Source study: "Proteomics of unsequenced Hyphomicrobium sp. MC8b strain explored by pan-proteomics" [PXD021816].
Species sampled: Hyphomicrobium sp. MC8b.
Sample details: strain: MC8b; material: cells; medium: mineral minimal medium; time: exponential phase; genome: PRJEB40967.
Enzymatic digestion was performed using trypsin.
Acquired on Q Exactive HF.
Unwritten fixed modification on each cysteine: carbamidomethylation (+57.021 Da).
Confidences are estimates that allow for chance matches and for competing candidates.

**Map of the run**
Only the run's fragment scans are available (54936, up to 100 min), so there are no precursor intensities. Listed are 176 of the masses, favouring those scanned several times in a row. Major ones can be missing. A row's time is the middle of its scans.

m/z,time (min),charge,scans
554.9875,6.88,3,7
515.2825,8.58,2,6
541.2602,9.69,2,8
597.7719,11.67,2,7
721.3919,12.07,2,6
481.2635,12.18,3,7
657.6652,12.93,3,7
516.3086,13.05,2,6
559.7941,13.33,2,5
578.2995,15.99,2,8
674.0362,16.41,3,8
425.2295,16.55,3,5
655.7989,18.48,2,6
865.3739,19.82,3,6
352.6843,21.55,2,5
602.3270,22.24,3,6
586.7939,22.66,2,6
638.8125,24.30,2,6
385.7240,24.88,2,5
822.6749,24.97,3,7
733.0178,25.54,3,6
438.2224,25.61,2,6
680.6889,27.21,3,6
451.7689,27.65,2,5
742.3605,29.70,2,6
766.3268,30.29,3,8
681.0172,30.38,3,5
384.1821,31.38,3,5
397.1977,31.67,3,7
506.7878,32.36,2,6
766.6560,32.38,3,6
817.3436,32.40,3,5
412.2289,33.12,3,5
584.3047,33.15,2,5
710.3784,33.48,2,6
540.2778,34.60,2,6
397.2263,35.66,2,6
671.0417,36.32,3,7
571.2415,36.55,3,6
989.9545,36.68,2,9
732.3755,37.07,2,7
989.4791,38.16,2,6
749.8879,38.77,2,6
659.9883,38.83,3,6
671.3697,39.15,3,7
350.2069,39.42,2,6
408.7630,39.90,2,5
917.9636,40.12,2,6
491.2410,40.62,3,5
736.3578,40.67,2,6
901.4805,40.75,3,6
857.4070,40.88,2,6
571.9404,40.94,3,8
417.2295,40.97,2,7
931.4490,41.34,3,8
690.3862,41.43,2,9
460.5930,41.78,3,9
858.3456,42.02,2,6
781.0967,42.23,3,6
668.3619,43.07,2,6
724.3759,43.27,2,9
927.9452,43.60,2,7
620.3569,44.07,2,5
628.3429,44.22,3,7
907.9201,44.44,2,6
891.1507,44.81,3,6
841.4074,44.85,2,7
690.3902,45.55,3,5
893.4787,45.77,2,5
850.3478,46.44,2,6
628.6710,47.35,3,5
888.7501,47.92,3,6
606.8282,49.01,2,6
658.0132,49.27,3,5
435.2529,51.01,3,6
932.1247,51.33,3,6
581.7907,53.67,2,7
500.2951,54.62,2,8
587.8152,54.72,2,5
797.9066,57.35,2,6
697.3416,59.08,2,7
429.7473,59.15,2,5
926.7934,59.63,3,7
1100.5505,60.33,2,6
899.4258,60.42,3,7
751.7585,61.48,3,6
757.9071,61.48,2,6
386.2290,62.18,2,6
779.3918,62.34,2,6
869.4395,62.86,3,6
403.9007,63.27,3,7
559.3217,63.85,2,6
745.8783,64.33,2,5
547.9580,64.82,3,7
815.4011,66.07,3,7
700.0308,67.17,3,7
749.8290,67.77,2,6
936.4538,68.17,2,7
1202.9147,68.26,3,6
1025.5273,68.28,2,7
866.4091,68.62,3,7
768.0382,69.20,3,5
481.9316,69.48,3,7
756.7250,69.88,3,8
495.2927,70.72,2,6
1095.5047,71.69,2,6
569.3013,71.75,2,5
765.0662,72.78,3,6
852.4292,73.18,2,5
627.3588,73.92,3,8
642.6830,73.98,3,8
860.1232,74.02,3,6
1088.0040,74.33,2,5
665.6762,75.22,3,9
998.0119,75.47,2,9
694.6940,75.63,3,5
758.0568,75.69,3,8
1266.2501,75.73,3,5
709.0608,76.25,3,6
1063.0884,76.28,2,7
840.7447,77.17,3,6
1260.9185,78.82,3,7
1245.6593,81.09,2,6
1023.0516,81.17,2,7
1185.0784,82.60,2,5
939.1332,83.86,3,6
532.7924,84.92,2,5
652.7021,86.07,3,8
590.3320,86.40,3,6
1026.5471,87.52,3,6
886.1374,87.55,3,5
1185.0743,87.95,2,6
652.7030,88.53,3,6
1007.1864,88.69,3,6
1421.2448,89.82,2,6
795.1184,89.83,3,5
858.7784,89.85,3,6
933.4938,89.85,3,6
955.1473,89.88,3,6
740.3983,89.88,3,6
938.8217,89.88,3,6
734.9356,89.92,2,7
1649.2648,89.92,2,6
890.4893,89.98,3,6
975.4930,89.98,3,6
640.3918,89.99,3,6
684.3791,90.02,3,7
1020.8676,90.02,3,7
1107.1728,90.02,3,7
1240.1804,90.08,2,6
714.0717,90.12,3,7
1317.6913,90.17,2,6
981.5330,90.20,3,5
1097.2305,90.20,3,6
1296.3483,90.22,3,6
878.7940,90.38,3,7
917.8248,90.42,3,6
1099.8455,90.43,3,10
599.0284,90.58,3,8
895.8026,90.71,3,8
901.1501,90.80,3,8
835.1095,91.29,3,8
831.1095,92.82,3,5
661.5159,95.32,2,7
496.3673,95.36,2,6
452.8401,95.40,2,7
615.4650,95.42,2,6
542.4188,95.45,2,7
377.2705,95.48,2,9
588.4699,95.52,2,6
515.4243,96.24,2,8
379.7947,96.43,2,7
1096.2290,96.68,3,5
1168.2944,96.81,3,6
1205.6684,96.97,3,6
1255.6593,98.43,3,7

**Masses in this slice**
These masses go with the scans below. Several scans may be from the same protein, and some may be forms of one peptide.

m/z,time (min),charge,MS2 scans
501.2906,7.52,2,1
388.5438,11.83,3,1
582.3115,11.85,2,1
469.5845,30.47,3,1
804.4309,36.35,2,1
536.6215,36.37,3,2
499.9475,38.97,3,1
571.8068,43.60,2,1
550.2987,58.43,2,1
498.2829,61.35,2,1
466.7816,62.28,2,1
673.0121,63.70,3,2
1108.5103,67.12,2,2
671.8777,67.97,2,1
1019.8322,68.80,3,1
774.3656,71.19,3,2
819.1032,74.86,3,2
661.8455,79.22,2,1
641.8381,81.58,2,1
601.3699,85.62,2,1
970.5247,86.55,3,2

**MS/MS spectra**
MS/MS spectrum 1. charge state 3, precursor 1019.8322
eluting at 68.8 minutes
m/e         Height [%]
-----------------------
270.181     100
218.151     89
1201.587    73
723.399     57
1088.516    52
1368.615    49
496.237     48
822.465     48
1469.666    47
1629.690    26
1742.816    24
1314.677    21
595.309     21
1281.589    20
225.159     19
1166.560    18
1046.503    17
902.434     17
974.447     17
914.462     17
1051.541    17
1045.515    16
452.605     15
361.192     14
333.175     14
Marked peaks:
b_3: 270.181
y_2: 218.151
b_11: 1201.587
y_6: 723.399
b_10: 1088.516
y_12: 1368.615
y_4: 496.237
y_7: 822.465
y_13: 1469.666
y_14: 1629.690
b_12: 1314.677
y_5: 595.309
y_11: 1281.589
y_10: 1166.560
b_9: 902.434
y_9: 1051.541
y_3: 333.175
Proposed sequence: GIVMSNDGKWIIICTSDDNDVKVYDAK selected as M+1
ID confidence: confident

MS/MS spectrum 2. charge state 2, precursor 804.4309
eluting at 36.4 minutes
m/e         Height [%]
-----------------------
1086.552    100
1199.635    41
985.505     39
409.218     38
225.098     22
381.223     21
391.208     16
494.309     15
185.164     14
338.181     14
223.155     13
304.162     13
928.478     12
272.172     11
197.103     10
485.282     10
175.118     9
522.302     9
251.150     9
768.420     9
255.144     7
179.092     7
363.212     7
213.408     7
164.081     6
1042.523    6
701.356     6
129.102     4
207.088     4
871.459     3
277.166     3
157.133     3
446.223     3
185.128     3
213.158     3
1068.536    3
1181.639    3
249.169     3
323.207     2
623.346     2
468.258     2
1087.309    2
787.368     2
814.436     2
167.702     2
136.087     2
Marked peaks:
y_11: 1086.552
y_12: 1199.635
y_10: 985.505
b_4: 409.218
internal SH: 225.098
a_4: 381.223
b_4-H2O: 391.208
a_5: 494.309
internal LSH: 338.181
internal HI-CO: 223.155
y_9: 928.478
y_2: 272.172
internal SH-CO: 197.103
y_4: 485.282
y_1: 175.118
b_5: 522.302
internal HI: 251.150
y_2-NH3: 255.144
y_6: 701.356
internal SH-H2O: 207.088
y_8: 871.459
a_2: 157.133
b_2: 185.128
y_11-H2O: 1068.536
b_6: 623.346
y_4-NH3: 468.258
y_7: 814.436
Proposed sequence: ALSHITGGGLSENVPR
ID confidence: confident

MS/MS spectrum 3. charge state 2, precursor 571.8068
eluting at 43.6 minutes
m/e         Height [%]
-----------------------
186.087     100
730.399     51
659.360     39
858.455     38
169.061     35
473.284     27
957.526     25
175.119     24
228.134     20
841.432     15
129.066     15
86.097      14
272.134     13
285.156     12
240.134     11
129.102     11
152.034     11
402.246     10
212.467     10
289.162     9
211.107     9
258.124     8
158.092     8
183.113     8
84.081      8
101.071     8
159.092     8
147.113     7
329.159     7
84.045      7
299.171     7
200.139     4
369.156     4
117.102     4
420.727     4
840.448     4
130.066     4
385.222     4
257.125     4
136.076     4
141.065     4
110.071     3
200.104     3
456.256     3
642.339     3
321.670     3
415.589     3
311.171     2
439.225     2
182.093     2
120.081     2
Marked peaks:
b_2: 186.087
y_6: 730.399
y_5: 659.360
y_7: 858.455
b_2-NH3: 169.061
y_4: 473.284
y_8: 957.526
y_1: 175.119
internal QV: 228.134
y_7-NH3: 841.432
immonium L/I: 86.097
y_2-NH3: 272.134
b_3: 285.156
y_3: 402.246
y_2: 289.162
internal AW: 258.124
a_2: 158.092
immonium Q: 101.071
immonium W: 159.092
internal AWA: 329.159
immonium Q-NH3: 84.045
internal VQA: 299.171
internal QV-CO: 200.139
y_3-NH3: 385.222
internal QA: 200.104
y_4-NH3: 456.256
y_5-NH3: 642.339
y_5-NH3++: 321.670
Proposed sequence: GQVQAWALNR
ID confidence: confident

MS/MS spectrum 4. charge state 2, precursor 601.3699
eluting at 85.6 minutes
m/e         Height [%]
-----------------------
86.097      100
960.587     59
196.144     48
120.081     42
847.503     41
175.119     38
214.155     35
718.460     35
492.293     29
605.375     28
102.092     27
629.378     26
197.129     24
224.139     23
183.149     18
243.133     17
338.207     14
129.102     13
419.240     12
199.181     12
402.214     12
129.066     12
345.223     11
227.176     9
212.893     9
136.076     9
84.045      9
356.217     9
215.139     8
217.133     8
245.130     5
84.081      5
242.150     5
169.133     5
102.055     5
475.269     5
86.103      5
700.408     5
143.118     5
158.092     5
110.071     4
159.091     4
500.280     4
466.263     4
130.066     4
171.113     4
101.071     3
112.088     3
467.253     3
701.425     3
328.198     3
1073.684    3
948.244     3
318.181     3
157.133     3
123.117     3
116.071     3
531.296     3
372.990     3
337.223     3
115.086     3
Marked peaks: none
Proposed sequence: no peptide assigned

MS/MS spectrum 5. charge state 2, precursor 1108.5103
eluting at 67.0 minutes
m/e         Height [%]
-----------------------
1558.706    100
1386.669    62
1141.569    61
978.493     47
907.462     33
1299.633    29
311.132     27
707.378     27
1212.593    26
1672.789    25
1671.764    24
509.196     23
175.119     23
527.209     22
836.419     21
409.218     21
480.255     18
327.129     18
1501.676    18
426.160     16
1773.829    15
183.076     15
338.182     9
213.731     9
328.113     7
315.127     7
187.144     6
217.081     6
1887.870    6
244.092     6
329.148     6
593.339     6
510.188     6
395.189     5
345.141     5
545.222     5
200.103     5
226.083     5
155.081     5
Marked peaks:
y_15: 1558.706
b_3-H2O: 311.132
y_1: 175.119
b_5-H2O: 527.209
y_3: 409.218
internal QDT-H2O: 327.129
y_14: 1501.676
b_4-H2O: 426.160
b_2-H2O: 183.076
y_2: 338.182
internal AQD: 315.127
y_18: 1887.870
b_3: 329.148
internal QDT: 345.141
b_5: 545.222
Proposed sequence: Q[Deamidated]AQDTLGEASAYASENLGAYR
ID confidence: leaning
Alternative assignments: QAQ[Deamidated]DTLGEASAYASENLGAYR (doubtful)

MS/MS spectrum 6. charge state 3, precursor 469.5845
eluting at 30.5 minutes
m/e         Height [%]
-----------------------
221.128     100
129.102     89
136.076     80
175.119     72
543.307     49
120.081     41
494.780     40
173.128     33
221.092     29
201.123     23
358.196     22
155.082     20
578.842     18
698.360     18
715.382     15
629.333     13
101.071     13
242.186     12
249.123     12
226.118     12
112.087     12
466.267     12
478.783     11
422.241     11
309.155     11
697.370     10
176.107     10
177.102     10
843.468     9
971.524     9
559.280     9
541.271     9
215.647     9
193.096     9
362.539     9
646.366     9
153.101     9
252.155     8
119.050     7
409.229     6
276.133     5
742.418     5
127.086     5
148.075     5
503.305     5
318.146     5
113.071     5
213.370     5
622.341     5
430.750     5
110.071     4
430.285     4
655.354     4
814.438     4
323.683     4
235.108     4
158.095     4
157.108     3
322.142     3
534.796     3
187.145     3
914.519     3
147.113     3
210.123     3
Marked peaks:
immonium Y: 136.076
y_1: 175.119
y_10++: 543.307
y_9++: 494.780
b_2: 221.092
y_5-NH3: 629.333
internal PGA: 226.118
immonium R-NH3: 112.087
y_8++: 466.267
y_7-NH3++: 422.241
y_7-NH3: 843.468
y_9-NH3: 971.524
y_3++: 215.647
a_2: 193.096
y_10+++: 362.539
y_5: 646.366
y_6-NH3: 742.418
y_12++: 622.341
y_7++: 430.750
y_3: 430.285
y_5++: 323.683
y_1-NH3: 158.095
y_1-H2O: 157.108
b_3: 322.142
y_10-NH3++: 534.796
Proposed sequence: YGTPGATLSEVRR
ID confidence: confident

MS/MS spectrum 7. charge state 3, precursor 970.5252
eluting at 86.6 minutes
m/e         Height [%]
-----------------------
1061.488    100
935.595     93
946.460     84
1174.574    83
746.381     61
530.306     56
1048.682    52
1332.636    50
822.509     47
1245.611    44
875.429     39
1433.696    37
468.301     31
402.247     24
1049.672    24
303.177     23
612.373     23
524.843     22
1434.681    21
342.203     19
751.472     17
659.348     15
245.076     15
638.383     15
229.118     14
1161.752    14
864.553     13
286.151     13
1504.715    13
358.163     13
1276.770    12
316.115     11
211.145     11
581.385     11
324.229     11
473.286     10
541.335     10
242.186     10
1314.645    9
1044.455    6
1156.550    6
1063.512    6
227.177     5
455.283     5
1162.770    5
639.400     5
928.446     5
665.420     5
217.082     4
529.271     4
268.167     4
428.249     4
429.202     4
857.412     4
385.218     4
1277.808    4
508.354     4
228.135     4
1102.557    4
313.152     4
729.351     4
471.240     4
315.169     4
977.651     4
Marked peaks:
y_10: 1061.488
b_9: 935.595
y_9: 946.460
y_11: 1174.574
y_7: 746.381
y_5: 530.306
b_10: 1048.682
y_13: 1332.636
b_8: 822.509
y_12: 1245.611
y_8: 875.429
y_14: 1433.696
b_9++: 468.301
y_3: 402.247
y_2: 303.177
b_6: 612.373
b_10++: 524.843
internal LLD: 342.203
y_6: 659.348
internal DE: 245.076
internal LD: 229.118
b_11: 1161.752
y_2-NH3: 286.151
y_15: 1504.715
internal LDE: 358.163
internal DEA: 316.115
internal PI: 211.145
b_11++: 581.385
internal PIL: 324.229
y_4: 473.286
b_5: 541.335
internal LK: 242.186
y_10-NH3: 1044.455
internal IL: 227.177
y_9-H2O: 928.446
internal PILLLD: 665.420
internal ES: 217.082
internal LKN[Deamidated]A: 428.249
internal LDEA: 429.202
y_8-H2O: 857.412
y_3-NH3: 385.218
internal VQ: 228.135
y_7-NH3: 729.351
internal KN[Deamidated]A: 315.169
Proposed sequence: AILKN[Deamidated]APILLLDEATSALDAESEGAVQR
ID confidence: fairly confident

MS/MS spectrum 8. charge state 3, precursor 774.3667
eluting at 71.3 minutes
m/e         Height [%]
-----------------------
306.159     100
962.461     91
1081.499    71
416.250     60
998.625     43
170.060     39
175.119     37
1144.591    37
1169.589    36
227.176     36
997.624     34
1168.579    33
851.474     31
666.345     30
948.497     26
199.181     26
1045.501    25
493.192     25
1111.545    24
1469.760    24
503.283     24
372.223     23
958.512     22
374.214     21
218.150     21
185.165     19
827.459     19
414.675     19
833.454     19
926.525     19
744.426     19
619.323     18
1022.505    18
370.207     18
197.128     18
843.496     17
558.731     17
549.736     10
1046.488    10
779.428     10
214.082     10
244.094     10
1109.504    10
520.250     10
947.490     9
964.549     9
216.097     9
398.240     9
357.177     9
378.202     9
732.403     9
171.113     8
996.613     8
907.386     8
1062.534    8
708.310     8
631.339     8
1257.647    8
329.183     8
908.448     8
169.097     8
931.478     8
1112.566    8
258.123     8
Marked peaks: none
Proposed sequence: not identified

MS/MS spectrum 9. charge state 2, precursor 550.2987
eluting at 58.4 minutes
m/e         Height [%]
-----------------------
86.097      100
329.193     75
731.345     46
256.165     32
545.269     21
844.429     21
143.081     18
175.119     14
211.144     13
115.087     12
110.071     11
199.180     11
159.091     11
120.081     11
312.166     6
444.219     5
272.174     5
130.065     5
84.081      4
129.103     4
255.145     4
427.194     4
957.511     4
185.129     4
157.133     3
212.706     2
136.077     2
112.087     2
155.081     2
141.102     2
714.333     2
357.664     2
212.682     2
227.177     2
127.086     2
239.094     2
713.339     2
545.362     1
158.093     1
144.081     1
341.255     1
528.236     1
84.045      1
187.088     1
Marked peaks:
immonium L/I: 86.097
y_3: 329.193
y_6: 731.345
b_3: 256.165
y_5: 545.269
y_7: 844.429
b_2: 143.081
y_1: 175.119
a_2: 115.087
internal LL-CO: 199.180
immonium W: 159.091
y_3-NH3: 312.166
y_4: 444.219
y_2: 272.174
y_2-NH3: 255.145
y_4-NH3: 427.194
y_8: 957.511
internal AL: 185.129
internal AL-CO: 157.133
immonium R-NH3: 112.087
internal GP: 155.081
y_6-NH3++: 357.664
internal LL: 227.177
internal GP-CO: 127.086
y_6-H2O: 713.339
y_1-NH3: 158.093
y_5-NH3: 528.236
Proposed sequence: AALLWTDGPR
ID confidence: confident

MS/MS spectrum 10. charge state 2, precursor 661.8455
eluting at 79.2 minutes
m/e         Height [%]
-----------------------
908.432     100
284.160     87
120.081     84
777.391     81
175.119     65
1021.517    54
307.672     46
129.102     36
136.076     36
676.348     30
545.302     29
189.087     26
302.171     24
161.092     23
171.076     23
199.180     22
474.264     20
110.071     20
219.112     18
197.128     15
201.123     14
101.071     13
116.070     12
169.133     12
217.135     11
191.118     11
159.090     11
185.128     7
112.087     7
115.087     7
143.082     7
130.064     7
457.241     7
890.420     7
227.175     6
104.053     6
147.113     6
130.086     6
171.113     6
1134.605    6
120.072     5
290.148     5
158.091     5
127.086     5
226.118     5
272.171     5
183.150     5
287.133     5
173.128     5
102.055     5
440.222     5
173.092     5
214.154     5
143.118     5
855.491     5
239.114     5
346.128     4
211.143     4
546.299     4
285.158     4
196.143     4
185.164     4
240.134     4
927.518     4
Marked peaks:
y_8: 908.432
b_3-H2O: 284.160
y_7: 777.391
y_1: 175.119
y_9: 1021.517
y_6: 676.348
y_5: 545.302
b_2: 189.087
b_3: 302.171
a_2: 161.092
b_2-H2O: 171.076
internal LL-CO: 199.180
y_4: 474.264
internal SL: 201.123
immonium R-NH3: 112.087
y_4-NH3: 457.241
y_8-H2O: 890.420
internal LL: 227.175
immonium M: 104.053
internal GL: 171.113
y_10: 1134.605
y_1-NH3: 158.091
y_2-NH3: 287.133
internal SL-CO: 173.128
immonium E: 102.055
internal GL-CO: 143.118
b_5: 546.299
Proposed sequence: TSLLMTMAGLER
ID confidence: confident

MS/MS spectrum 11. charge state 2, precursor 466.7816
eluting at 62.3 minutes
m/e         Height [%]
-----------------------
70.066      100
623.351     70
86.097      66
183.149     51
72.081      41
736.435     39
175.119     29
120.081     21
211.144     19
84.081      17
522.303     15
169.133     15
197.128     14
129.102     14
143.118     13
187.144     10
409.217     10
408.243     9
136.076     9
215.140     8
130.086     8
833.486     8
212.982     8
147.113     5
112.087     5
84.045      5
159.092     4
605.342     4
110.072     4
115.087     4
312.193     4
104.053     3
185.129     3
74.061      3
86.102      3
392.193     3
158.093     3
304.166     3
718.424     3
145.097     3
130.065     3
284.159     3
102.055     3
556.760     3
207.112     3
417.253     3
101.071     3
Marked peaks:
immonium P: 70.066
y_5: 623.351
immonium L/I: 86.097
internal PL-CO: 183.149
immonium V: 72.081
y_6: 736.435
y_1: 175.119
immonium F: 120.081
internal PL: 211.144
y_4: 522.303
a_2: 169.133
b_2: 197.128
internal LT-CO: 187.144
y_3: 409.217
y_7-H2O++: 408.243
internal LT: 215.140
y_7: 833.486
immonium R-NH3: 112.087
y_5-H2O: 605.342
internal PLT: 312.193
immonium T: 74.061
y_3-NH3: 392.193
y_1-NH3: 158.093
y_6-H2O: 718.424
Proposed sequence: VPLTLSFR
ID confidence: confident

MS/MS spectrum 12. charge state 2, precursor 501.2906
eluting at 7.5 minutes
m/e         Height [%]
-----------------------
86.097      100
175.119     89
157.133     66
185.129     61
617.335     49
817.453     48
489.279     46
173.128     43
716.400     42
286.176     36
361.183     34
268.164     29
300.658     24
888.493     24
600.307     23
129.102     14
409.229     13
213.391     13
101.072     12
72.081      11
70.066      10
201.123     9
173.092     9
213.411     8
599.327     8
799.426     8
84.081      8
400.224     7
Marked peaks:
immonium L/I: 86.097
y_1: 175.119
a_2: 157.133
b_2: 185.129
y_5: 617.335
y_7: 817.453
y_4: 489.279
internal TV-CO: 173.128
y_6: 716.400
b_3: 286.176
y_3: 361.183
b_3-H2O: 268.164
y_5-NH3++: 300.658
y_8: 888.493
y_5-NH3: 600.307
y_7++: 409.229
immonium Q: 101.072
immonium V: 72.081
internal TV: 201.123
internal AT: 173.092
y_5-H2O: 599.327
immonium K-NH3: 84.081
y_7-H2O++: 400.224
Proposed sequence: LATVQKADR
ID confidence: confident

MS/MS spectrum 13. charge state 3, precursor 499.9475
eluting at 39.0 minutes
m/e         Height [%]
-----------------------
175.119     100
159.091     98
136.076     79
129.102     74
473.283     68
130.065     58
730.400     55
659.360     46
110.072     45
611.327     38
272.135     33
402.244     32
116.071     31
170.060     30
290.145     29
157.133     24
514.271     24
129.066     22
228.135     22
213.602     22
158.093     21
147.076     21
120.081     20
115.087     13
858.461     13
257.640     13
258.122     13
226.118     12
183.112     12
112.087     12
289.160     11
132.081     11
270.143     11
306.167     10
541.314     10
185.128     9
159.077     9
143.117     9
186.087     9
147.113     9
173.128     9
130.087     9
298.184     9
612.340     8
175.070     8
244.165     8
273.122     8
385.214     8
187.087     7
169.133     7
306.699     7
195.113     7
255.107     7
Against scan 3, the neutral mass is about 355.22 Da heavier. Recurring here: that scan's y_1, y_2, y_3, y_4, y_5, y_6 and y_7. Moved by the same mass: that scan's b_2 to 541.314 (b_5 here).
Marked peaks:
y_1: 175.119
immonium W: 159.091
y_4: 473.283
y_6: 730.400
y_5: 659.360
y_2-NH3: 272.135
y_3: 402.244
internal AL-CO: 157.133
b_2: 228.135
y_1-NH3: 158.093
y_7: 858.461
internal AW: 258.122
immonium R-NH3: 112.087
y_2: 289.160
b_5: 541.314
internal AL: 185.128
internal GQ: 186.087
y_3-NH3: 385.214
Proposed sequence: LNKGQVQAWALNR
ID confidence: confident

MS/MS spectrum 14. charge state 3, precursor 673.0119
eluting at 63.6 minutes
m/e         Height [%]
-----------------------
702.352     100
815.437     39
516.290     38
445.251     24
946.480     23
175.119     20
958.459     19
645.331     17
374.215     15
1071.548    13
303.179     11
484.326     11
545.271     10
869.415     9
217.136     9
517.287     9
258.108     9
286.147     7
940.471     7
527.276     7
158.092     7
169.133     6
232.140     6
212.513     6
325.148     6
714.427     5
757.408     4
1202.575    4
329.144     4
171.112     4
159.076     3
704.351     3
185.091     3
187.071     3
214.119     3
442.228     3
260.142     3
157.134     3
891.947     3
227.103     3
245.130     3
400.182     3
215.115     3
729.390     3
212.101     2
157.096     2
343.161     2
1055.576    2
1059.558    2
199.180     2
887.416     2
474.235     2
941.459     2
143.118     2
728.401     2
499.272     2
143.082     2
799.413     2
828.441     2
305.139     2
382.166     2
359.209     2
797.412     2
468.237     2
Marked peaks: none
Proposed sequence: no reliable match

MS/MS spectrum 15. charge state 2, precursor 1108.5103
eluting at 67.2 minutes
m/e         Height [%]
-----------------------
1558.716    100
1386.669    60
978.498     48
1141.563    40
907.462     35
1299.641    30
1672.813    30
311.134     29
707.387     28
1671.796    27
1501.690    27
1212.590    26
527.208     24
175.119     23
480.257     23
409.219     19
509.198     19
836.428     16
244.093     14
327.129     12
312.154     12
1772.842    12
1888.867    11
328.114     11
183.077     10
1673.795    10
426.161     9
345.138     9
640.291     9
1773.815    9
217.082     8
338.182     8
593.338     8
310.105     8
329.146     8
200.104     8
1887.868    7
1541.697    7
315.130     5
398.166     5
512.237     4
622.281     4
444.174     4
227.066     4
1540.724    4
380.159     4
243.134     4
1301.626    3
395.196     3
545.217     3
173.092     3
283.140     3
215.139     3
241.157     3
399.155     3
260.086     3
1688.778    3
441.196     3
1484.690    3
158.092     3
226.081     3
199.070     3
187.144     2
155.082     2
Marked peaks:
y_15: 1558.716
y_16 13C: 1672.813
b_3-H2O: 311.134
y_16: 1671.796
y_14: 1501.690
b_5-H2O: 527.208
y_1: 175.119
y_3: 409.219
internal QDT-H2O: 327.129
y_17: 1772.842
y_18 13C: 1888.867
b_2-H2O: 183.077
b_4-H2O: 426.161
internal QDT: 345.138
b_6-H2O: 640.291
y_2: 338.182
b_3: 329.146
y_18: 1887.868
y_15-NH3: 1541.697
internal AQD: 315.130
b_4: 444.174
b_5: 545.217
a_2: 173.092
y_1-NH3: 158.092
Proposed sequence: Q[Deamidated]AQDTLGEASAYASENLGAYR
ID confidence: leaning
Alternative assignments: QAQ[Deamidated]DTLGEASAYASENLGAYR (doubtful)
These differ only in where the modification sits.

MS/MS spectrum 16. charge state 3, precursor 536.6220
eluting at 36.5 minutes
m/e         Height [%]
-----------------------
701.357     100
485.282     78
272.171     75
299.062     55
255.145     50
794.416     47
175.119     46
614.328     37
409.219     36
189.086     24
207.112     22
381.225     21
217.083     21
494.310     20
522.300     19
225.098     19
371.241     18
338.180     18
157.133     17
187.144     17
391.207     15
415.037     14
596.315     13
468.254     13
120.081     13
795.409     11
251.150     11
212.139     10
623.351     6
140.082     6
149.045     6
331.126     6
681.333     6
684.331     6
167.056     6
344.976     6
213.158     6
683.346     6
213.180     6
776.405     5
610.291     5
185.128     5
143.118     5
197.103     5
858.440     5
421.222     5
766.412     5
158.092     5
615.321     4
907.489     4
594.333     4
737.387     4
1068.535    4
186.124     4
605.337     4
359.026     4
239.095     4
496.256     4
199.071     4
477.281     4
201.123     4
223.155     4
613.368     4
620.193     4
Same neutral mass as scan 2, at another charge and at about the same time. Recurring here: scan 2's b_2, b_4, b_5, b_6, y_1, y_2, y_4 and y_6.
Marked peaks:
y_6: 701.357
y_4: 485.282
y_2: 272.171
y_2-NH3: 255.145
b_9: 794.416
y_1: 175.119
y_5: 614.328
b_4: 409.219
internal SE-CO: 189.086
a_4: 381.225
internal SE: 217.083
a_5: 494.310
b_5: 522.300
internal SH: 225.098
y_3: 371.241
internal LSH: 338.180
a_2: 157.133
b_4-H2O: 391.207
y_5-H2O: 596.315
y_4-NH3: 468.254
internal HI: 251.150
b_6: 623.351
internal SEN: 331.126
y_6-NH3: 684.331
y_6-H2O: 683.346
b_9-H2O: 776.405
b_2: 185.128
internal SH-CO: 197.103
y_1-NH3: 158.092
b_10: 907.489
b_8: 737.387
y_11-H2O: 1068.535
y_3++: 186.124
b_6-H2O: 605.337
internal SE-H2O: 199.071
internal LS: 201.123
internal HI-CO: 223.155
Proposed sequence: ALSHITGGGLSENVPR
ID confidence: confident

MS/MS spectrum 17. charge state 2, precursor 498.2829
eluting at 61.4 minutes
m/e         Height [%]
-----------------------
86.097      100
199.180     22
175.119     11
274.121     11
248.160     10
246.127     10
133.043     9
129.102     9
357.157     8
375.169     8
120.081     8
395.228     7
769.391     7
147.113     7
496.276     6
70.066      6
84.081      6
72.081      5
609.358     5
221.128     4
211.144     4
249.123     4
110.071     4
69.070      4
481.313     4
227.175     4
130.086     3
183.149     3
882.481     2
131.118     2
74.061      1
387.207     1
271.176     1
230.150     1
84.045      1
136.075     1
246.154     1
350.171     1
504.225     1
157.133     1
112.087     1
Marked peaks:
immonium L/I: 86.097
a_2: 199.180
internal LC: 274.121
y_2: 248.160
internal LC-CO: 246.127
immonium C(cam): 133.043
y_1-H2O: 129.102
internal CLT-H2O: 357.157
internal CLT: 375.169
immonium F: 120.081
y_3: 395.228
y_6: 769.391
y_1: 147.113
y_4: 496.276
immonium K-NH3: 84.081
y_5: 609.358
internal TF-CO: 221.128
internal TF: 249.123
b_2: 227.175
y_1-NH3: 130.086
y_7: 882.481
immonium T: 74.061
b_3: 387.207
y_2-H2O: 230.150
internal TFT: 350.171
Proposed sequence: ILCLTFTK
ID confidence: confident

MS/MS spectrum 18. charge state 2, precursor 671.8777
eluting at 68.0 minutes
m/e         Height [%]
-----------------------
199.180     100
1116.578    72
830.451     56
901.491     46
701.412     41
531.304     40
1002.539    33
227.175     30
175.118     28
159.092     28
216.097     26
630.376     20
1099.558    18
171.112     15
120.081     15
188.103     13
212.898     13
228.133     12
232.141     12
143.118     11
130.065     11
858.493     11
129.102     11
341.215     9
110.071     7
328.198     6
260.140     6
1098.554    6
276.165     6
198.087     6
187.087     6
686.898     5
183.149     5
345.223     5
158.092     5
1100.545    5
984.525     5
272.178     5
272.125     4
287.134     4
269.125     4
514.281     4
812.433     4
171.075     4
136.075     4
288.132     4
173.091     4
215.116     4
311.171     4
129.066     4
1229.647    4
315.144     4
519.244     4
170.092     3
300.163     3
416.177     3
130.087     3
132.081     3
Marked peaks:
a_2: 199.180
y_10: 1116.578
y_7: 830.451
y_8: 901.491
y_6: 701.412
y_4: 531.304
y_9: 1002.539
b_2: 227.175
y_1: 175.118
immonium W: 159.092
internal NT: 216.097
y_5: 630.376
y_10-NH3: 1099.558
internal AV: 171.112
internal NT-CO: 188.103
internal IN: 228.133
y_2: 232.141
internal AV-CO: 143.118
b_3: 341.215
y_3-NH3: 328.198
y_10-H2O: 1098.554
internal NT-H2O: 198.087
y_3: 345.223
y_1-NH3: 158.092
y_9-H2O: 984.525
internal AEA: 272.125
internal NTA: 287.134
internal NTA-H2O: 269.125
y_4-NH3: 514.281
y_7-H2O: 812.433
internal TA: 173.091
y_2-NH3: 215.116
y_11: 1229.647
internal NTAE: 416.177
Proposed sequence: IINTAEAVWLGR
ID confidence: confident

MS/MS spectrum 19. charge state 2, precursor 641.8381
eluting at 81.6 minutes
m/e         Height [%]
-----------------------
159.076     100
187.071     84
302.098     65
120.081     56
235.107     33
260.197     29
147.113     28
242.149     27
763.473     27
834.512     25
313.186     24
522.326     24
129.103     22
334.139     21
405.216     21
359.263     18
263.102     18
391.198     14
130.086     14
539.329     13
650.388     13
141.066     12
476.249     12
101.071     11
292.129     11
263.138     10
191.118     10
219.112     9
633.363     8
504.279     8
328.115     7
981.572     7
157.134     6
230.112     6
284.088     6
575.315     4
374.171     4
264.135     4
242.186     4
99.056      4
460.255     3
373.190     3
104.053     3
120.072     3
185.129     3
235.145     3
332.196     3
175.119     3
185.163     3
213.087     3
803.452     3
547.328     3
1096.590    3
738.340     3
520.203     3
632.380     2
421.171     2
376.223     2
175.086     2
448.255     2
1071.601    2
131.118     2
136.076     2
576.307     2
Marked peaks:
a_2: 159.076
b_2: 187.071
b_3: 302.098
immonium F: 120.081
internal DF-CO: 235.107
y_2: 260.197
y_1: 147.113
y_6: 763.473
y_7: 834.512
y_1-H2O: 129.103
internal ADF: 334.139
internal DF: 263.102
internal LNY: 391.198
y_1-NH3: 130.086
y_5: 650.388
internal FA-CO: 191.118
internal FA: 219.112
y_5-NH3: 633.363
internal LNYI: 504.279
y_8: 981.572
internal AL-CO: 157.134
b_3-H2O: 284.088
y_10-H2O++: 575.315
y_2-H2O: 242.186
internal AL: 185.129
internal FAL: 332.196
b_5: 520.203
immonium Y: 136.076
Proposed sequence: DADFALNYILK
ID confidence: confident

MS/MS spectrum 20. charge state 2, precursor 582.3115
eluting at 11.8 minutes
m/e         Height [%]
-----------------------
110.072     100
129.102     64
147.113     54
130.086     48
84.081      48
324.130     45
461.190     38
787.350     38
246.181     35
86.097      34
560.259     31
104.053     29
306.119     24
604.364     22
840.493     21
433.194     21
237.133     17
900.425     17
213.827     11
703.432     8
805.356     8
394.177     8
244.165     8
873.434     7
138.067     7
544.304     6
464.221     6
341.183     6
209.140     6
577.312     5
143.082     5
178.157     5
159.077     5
Marked peaks:
immonium H: 110.072
y_1-H2O: 129.102
y_1: 147.113
y_1-NH3: 130.086
immonium K-NH3: 84.081
b_3: 324.130
b_4: 461.190
b_8-H2O: 787.350
y_2: 246.181
immonium L/I: 86.097
b_5: 560.259
b_3-H2O: 306.119
y_6: 604.364
y_8: 840.493
a_4: 433.194
internal HV: 237.133
b_9-H2O: 900.425
y_7: 703.432
b_8: 805.356
b_8-H2O++: 394.177
internal HV-CO: 209.140
a_2: 159.077
Proposed sequence: DAHHVTGSIVK
ID confidence: confident

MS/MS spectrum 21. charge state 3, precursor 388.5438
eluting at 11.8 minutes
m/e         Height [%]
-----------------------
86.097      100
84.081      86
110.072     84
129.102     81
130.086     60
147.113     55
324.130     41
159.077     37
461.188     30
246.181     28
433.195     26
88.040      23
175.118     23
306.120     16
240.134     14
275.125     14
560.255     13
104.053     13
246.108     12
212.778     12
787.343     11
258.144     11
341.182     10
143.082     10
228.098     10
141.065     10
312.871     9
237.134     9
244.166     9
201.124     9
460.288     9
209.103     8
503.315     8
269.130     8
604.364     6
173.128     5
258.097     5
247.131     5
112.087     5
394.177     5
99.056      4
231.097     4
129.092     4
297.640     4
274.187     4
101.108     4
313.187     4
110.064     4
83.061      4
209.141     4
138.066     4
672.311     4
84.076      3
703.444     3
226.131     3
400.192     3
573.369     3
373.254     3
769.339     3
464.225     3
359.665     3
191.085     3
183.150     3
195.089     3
Same neutral mass as scan 20, at another charge and at about the same time. The peaks in common include that scan's b_3, b_4, b_5, y_1, y_2 and y_6.
Marked peaks:
immonium L/I: 86.097
immonium K-NH3: 84.081
immonium H: 110.072
y_1-H2O: 129.102
y_1-NH3: 130.086
y_1: 147.113
b_3: 324.130
a_2: 159.077
b_4: 461.188
y_2: 246.181
a_4: 433.195
a_1: 88.040
b_3-H2O: 306.120
internal VTG-H2O: 240.134
internal HH: 275.125
b_5: 560.255
internal TGS: 246.108
b_8-H2O: 787.343
internal VTG: 258.144
internal TGS-H2O: 228.098
internal HV: 237.134
internal VT: 201.124
internal AH: 209.103
y_5: 503.315
y_6: 604.364
internal VT-CO: 173.128
internal HH-CO: 247.131
b_8-H2O++: 394.177
b_4++: 231.097
immonium K: 101.108
internal HV-CO: 209.141
b_7++: 359.665
Proposed sequence: DAHHVTGSIVK
ID confidence: confident

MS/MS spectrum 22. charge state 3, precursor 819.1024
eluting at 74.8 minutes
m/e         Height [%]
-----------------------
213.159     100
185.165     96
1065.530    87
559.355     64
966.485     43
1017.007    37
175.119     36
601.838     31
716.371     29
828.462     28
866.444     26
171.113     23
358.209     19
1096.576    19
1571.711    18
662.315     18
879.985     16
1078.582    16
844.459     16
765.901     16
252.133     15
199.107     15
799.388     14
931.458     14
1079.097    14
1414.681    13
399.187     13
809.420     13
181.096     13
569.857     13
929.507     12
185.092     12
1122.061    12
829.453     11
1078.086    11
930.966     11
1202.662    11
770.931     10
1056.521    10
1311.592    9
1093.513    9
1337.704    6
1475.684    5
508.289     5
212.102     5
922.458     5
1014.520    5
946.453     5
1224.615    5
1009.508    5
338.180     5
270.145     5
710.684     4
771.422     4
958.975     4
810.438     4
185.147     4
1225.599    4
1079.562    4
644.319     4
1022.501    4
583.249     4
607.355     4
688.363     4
Marked peaks: none
Proposed sequence: unknown

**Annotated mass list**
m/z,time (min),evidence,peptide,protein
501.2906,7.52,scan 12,LATVQKADR,"ATP-binding cassette, subfamily B (A0A1I7MZB7)"
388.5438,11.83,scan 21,DAHHVTGSIVK,-
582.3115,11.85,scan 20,DAHHVTGSIVK,-
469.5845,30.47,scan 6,YGTPGATLSEVRR,"ATP-binding cassette, subfamily B (A0A1I7MZB7)"
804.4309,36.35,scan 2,ALSHITGGGLSENVPR,purM
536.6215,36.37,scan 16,ALSHITGGGLSENVPR,purM
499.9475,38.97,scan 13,LNKGQVQAWALNR,pqqC
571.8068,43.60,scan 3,GQVQAWALNR,pqqC
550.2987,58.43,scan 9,AALLWTDGPR,DNA 3'-5' helicase (A0A1I7MV27)
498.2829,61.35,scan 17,ILCLTFTK,DNA 3'-5' helicase (A0A1I7MV27)
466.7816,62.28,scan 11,VPLTLSFR,DNA 3'-5' helicase (A0A1I7MV27)
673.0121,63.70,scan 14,unknown,-
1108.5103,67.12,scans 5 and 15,Q[Deamidated]AQDTLGEASAYASENLGAYR (site uncertain),"ATP-binding cassette, subfamily B (A0A1I7MZB7)"
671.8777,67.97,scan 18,IINTAEAVWLGR,Leucyl aminopeptidase (A0A1I7MVG0)
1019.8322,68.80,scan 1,GIVMSNDGKWIIICTSDDNDVKVYDAK selected as M+1,-
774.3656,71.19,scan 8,unknown,-
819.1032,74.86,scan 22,unknown,-
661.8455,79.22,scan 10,TSLLMTMAGLER,Putative ABC transport system ATP-binding protein (A0A1I7NSI3)
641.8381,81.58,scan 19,DADFALNYILK,pqqC
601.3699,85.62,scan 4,unknown,-
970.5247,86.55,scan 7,AILKN[Deamidated]APILLLDEATSALDAESEGAVQR,"ATP-binding cassette, subfamily B (A0A1I7MZB7)"

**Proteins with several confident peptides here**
- Scans 3, 13 and 19: 3 peptides of Pyrroloquinoline-quinone synthase (pqqC, N0B6S0, Hyphomicrobium denitrificans). These scans cover residues 52-64 and 201-211 of its 258 residues.
- Scans 5, 6, 7, 12 and 15: 4 peptides of ATP-binding cassette, subfamily B (SAMN04488557_0839, A0A1I7MZB7, Hyphomicrobium facile). These scans cover residues 213-233, 461-473, 515-542 and 560-568 of its 607 residues.
- Scans 9, 11 and 17: 3 peptides of DNA 3'-5' helicase (SAMN04488557_0398, A0A1I7MV27, Hyphomicrobium facile). These scans cover residues 62-69, 493-500 and 1158-1167 of its 1194 residues.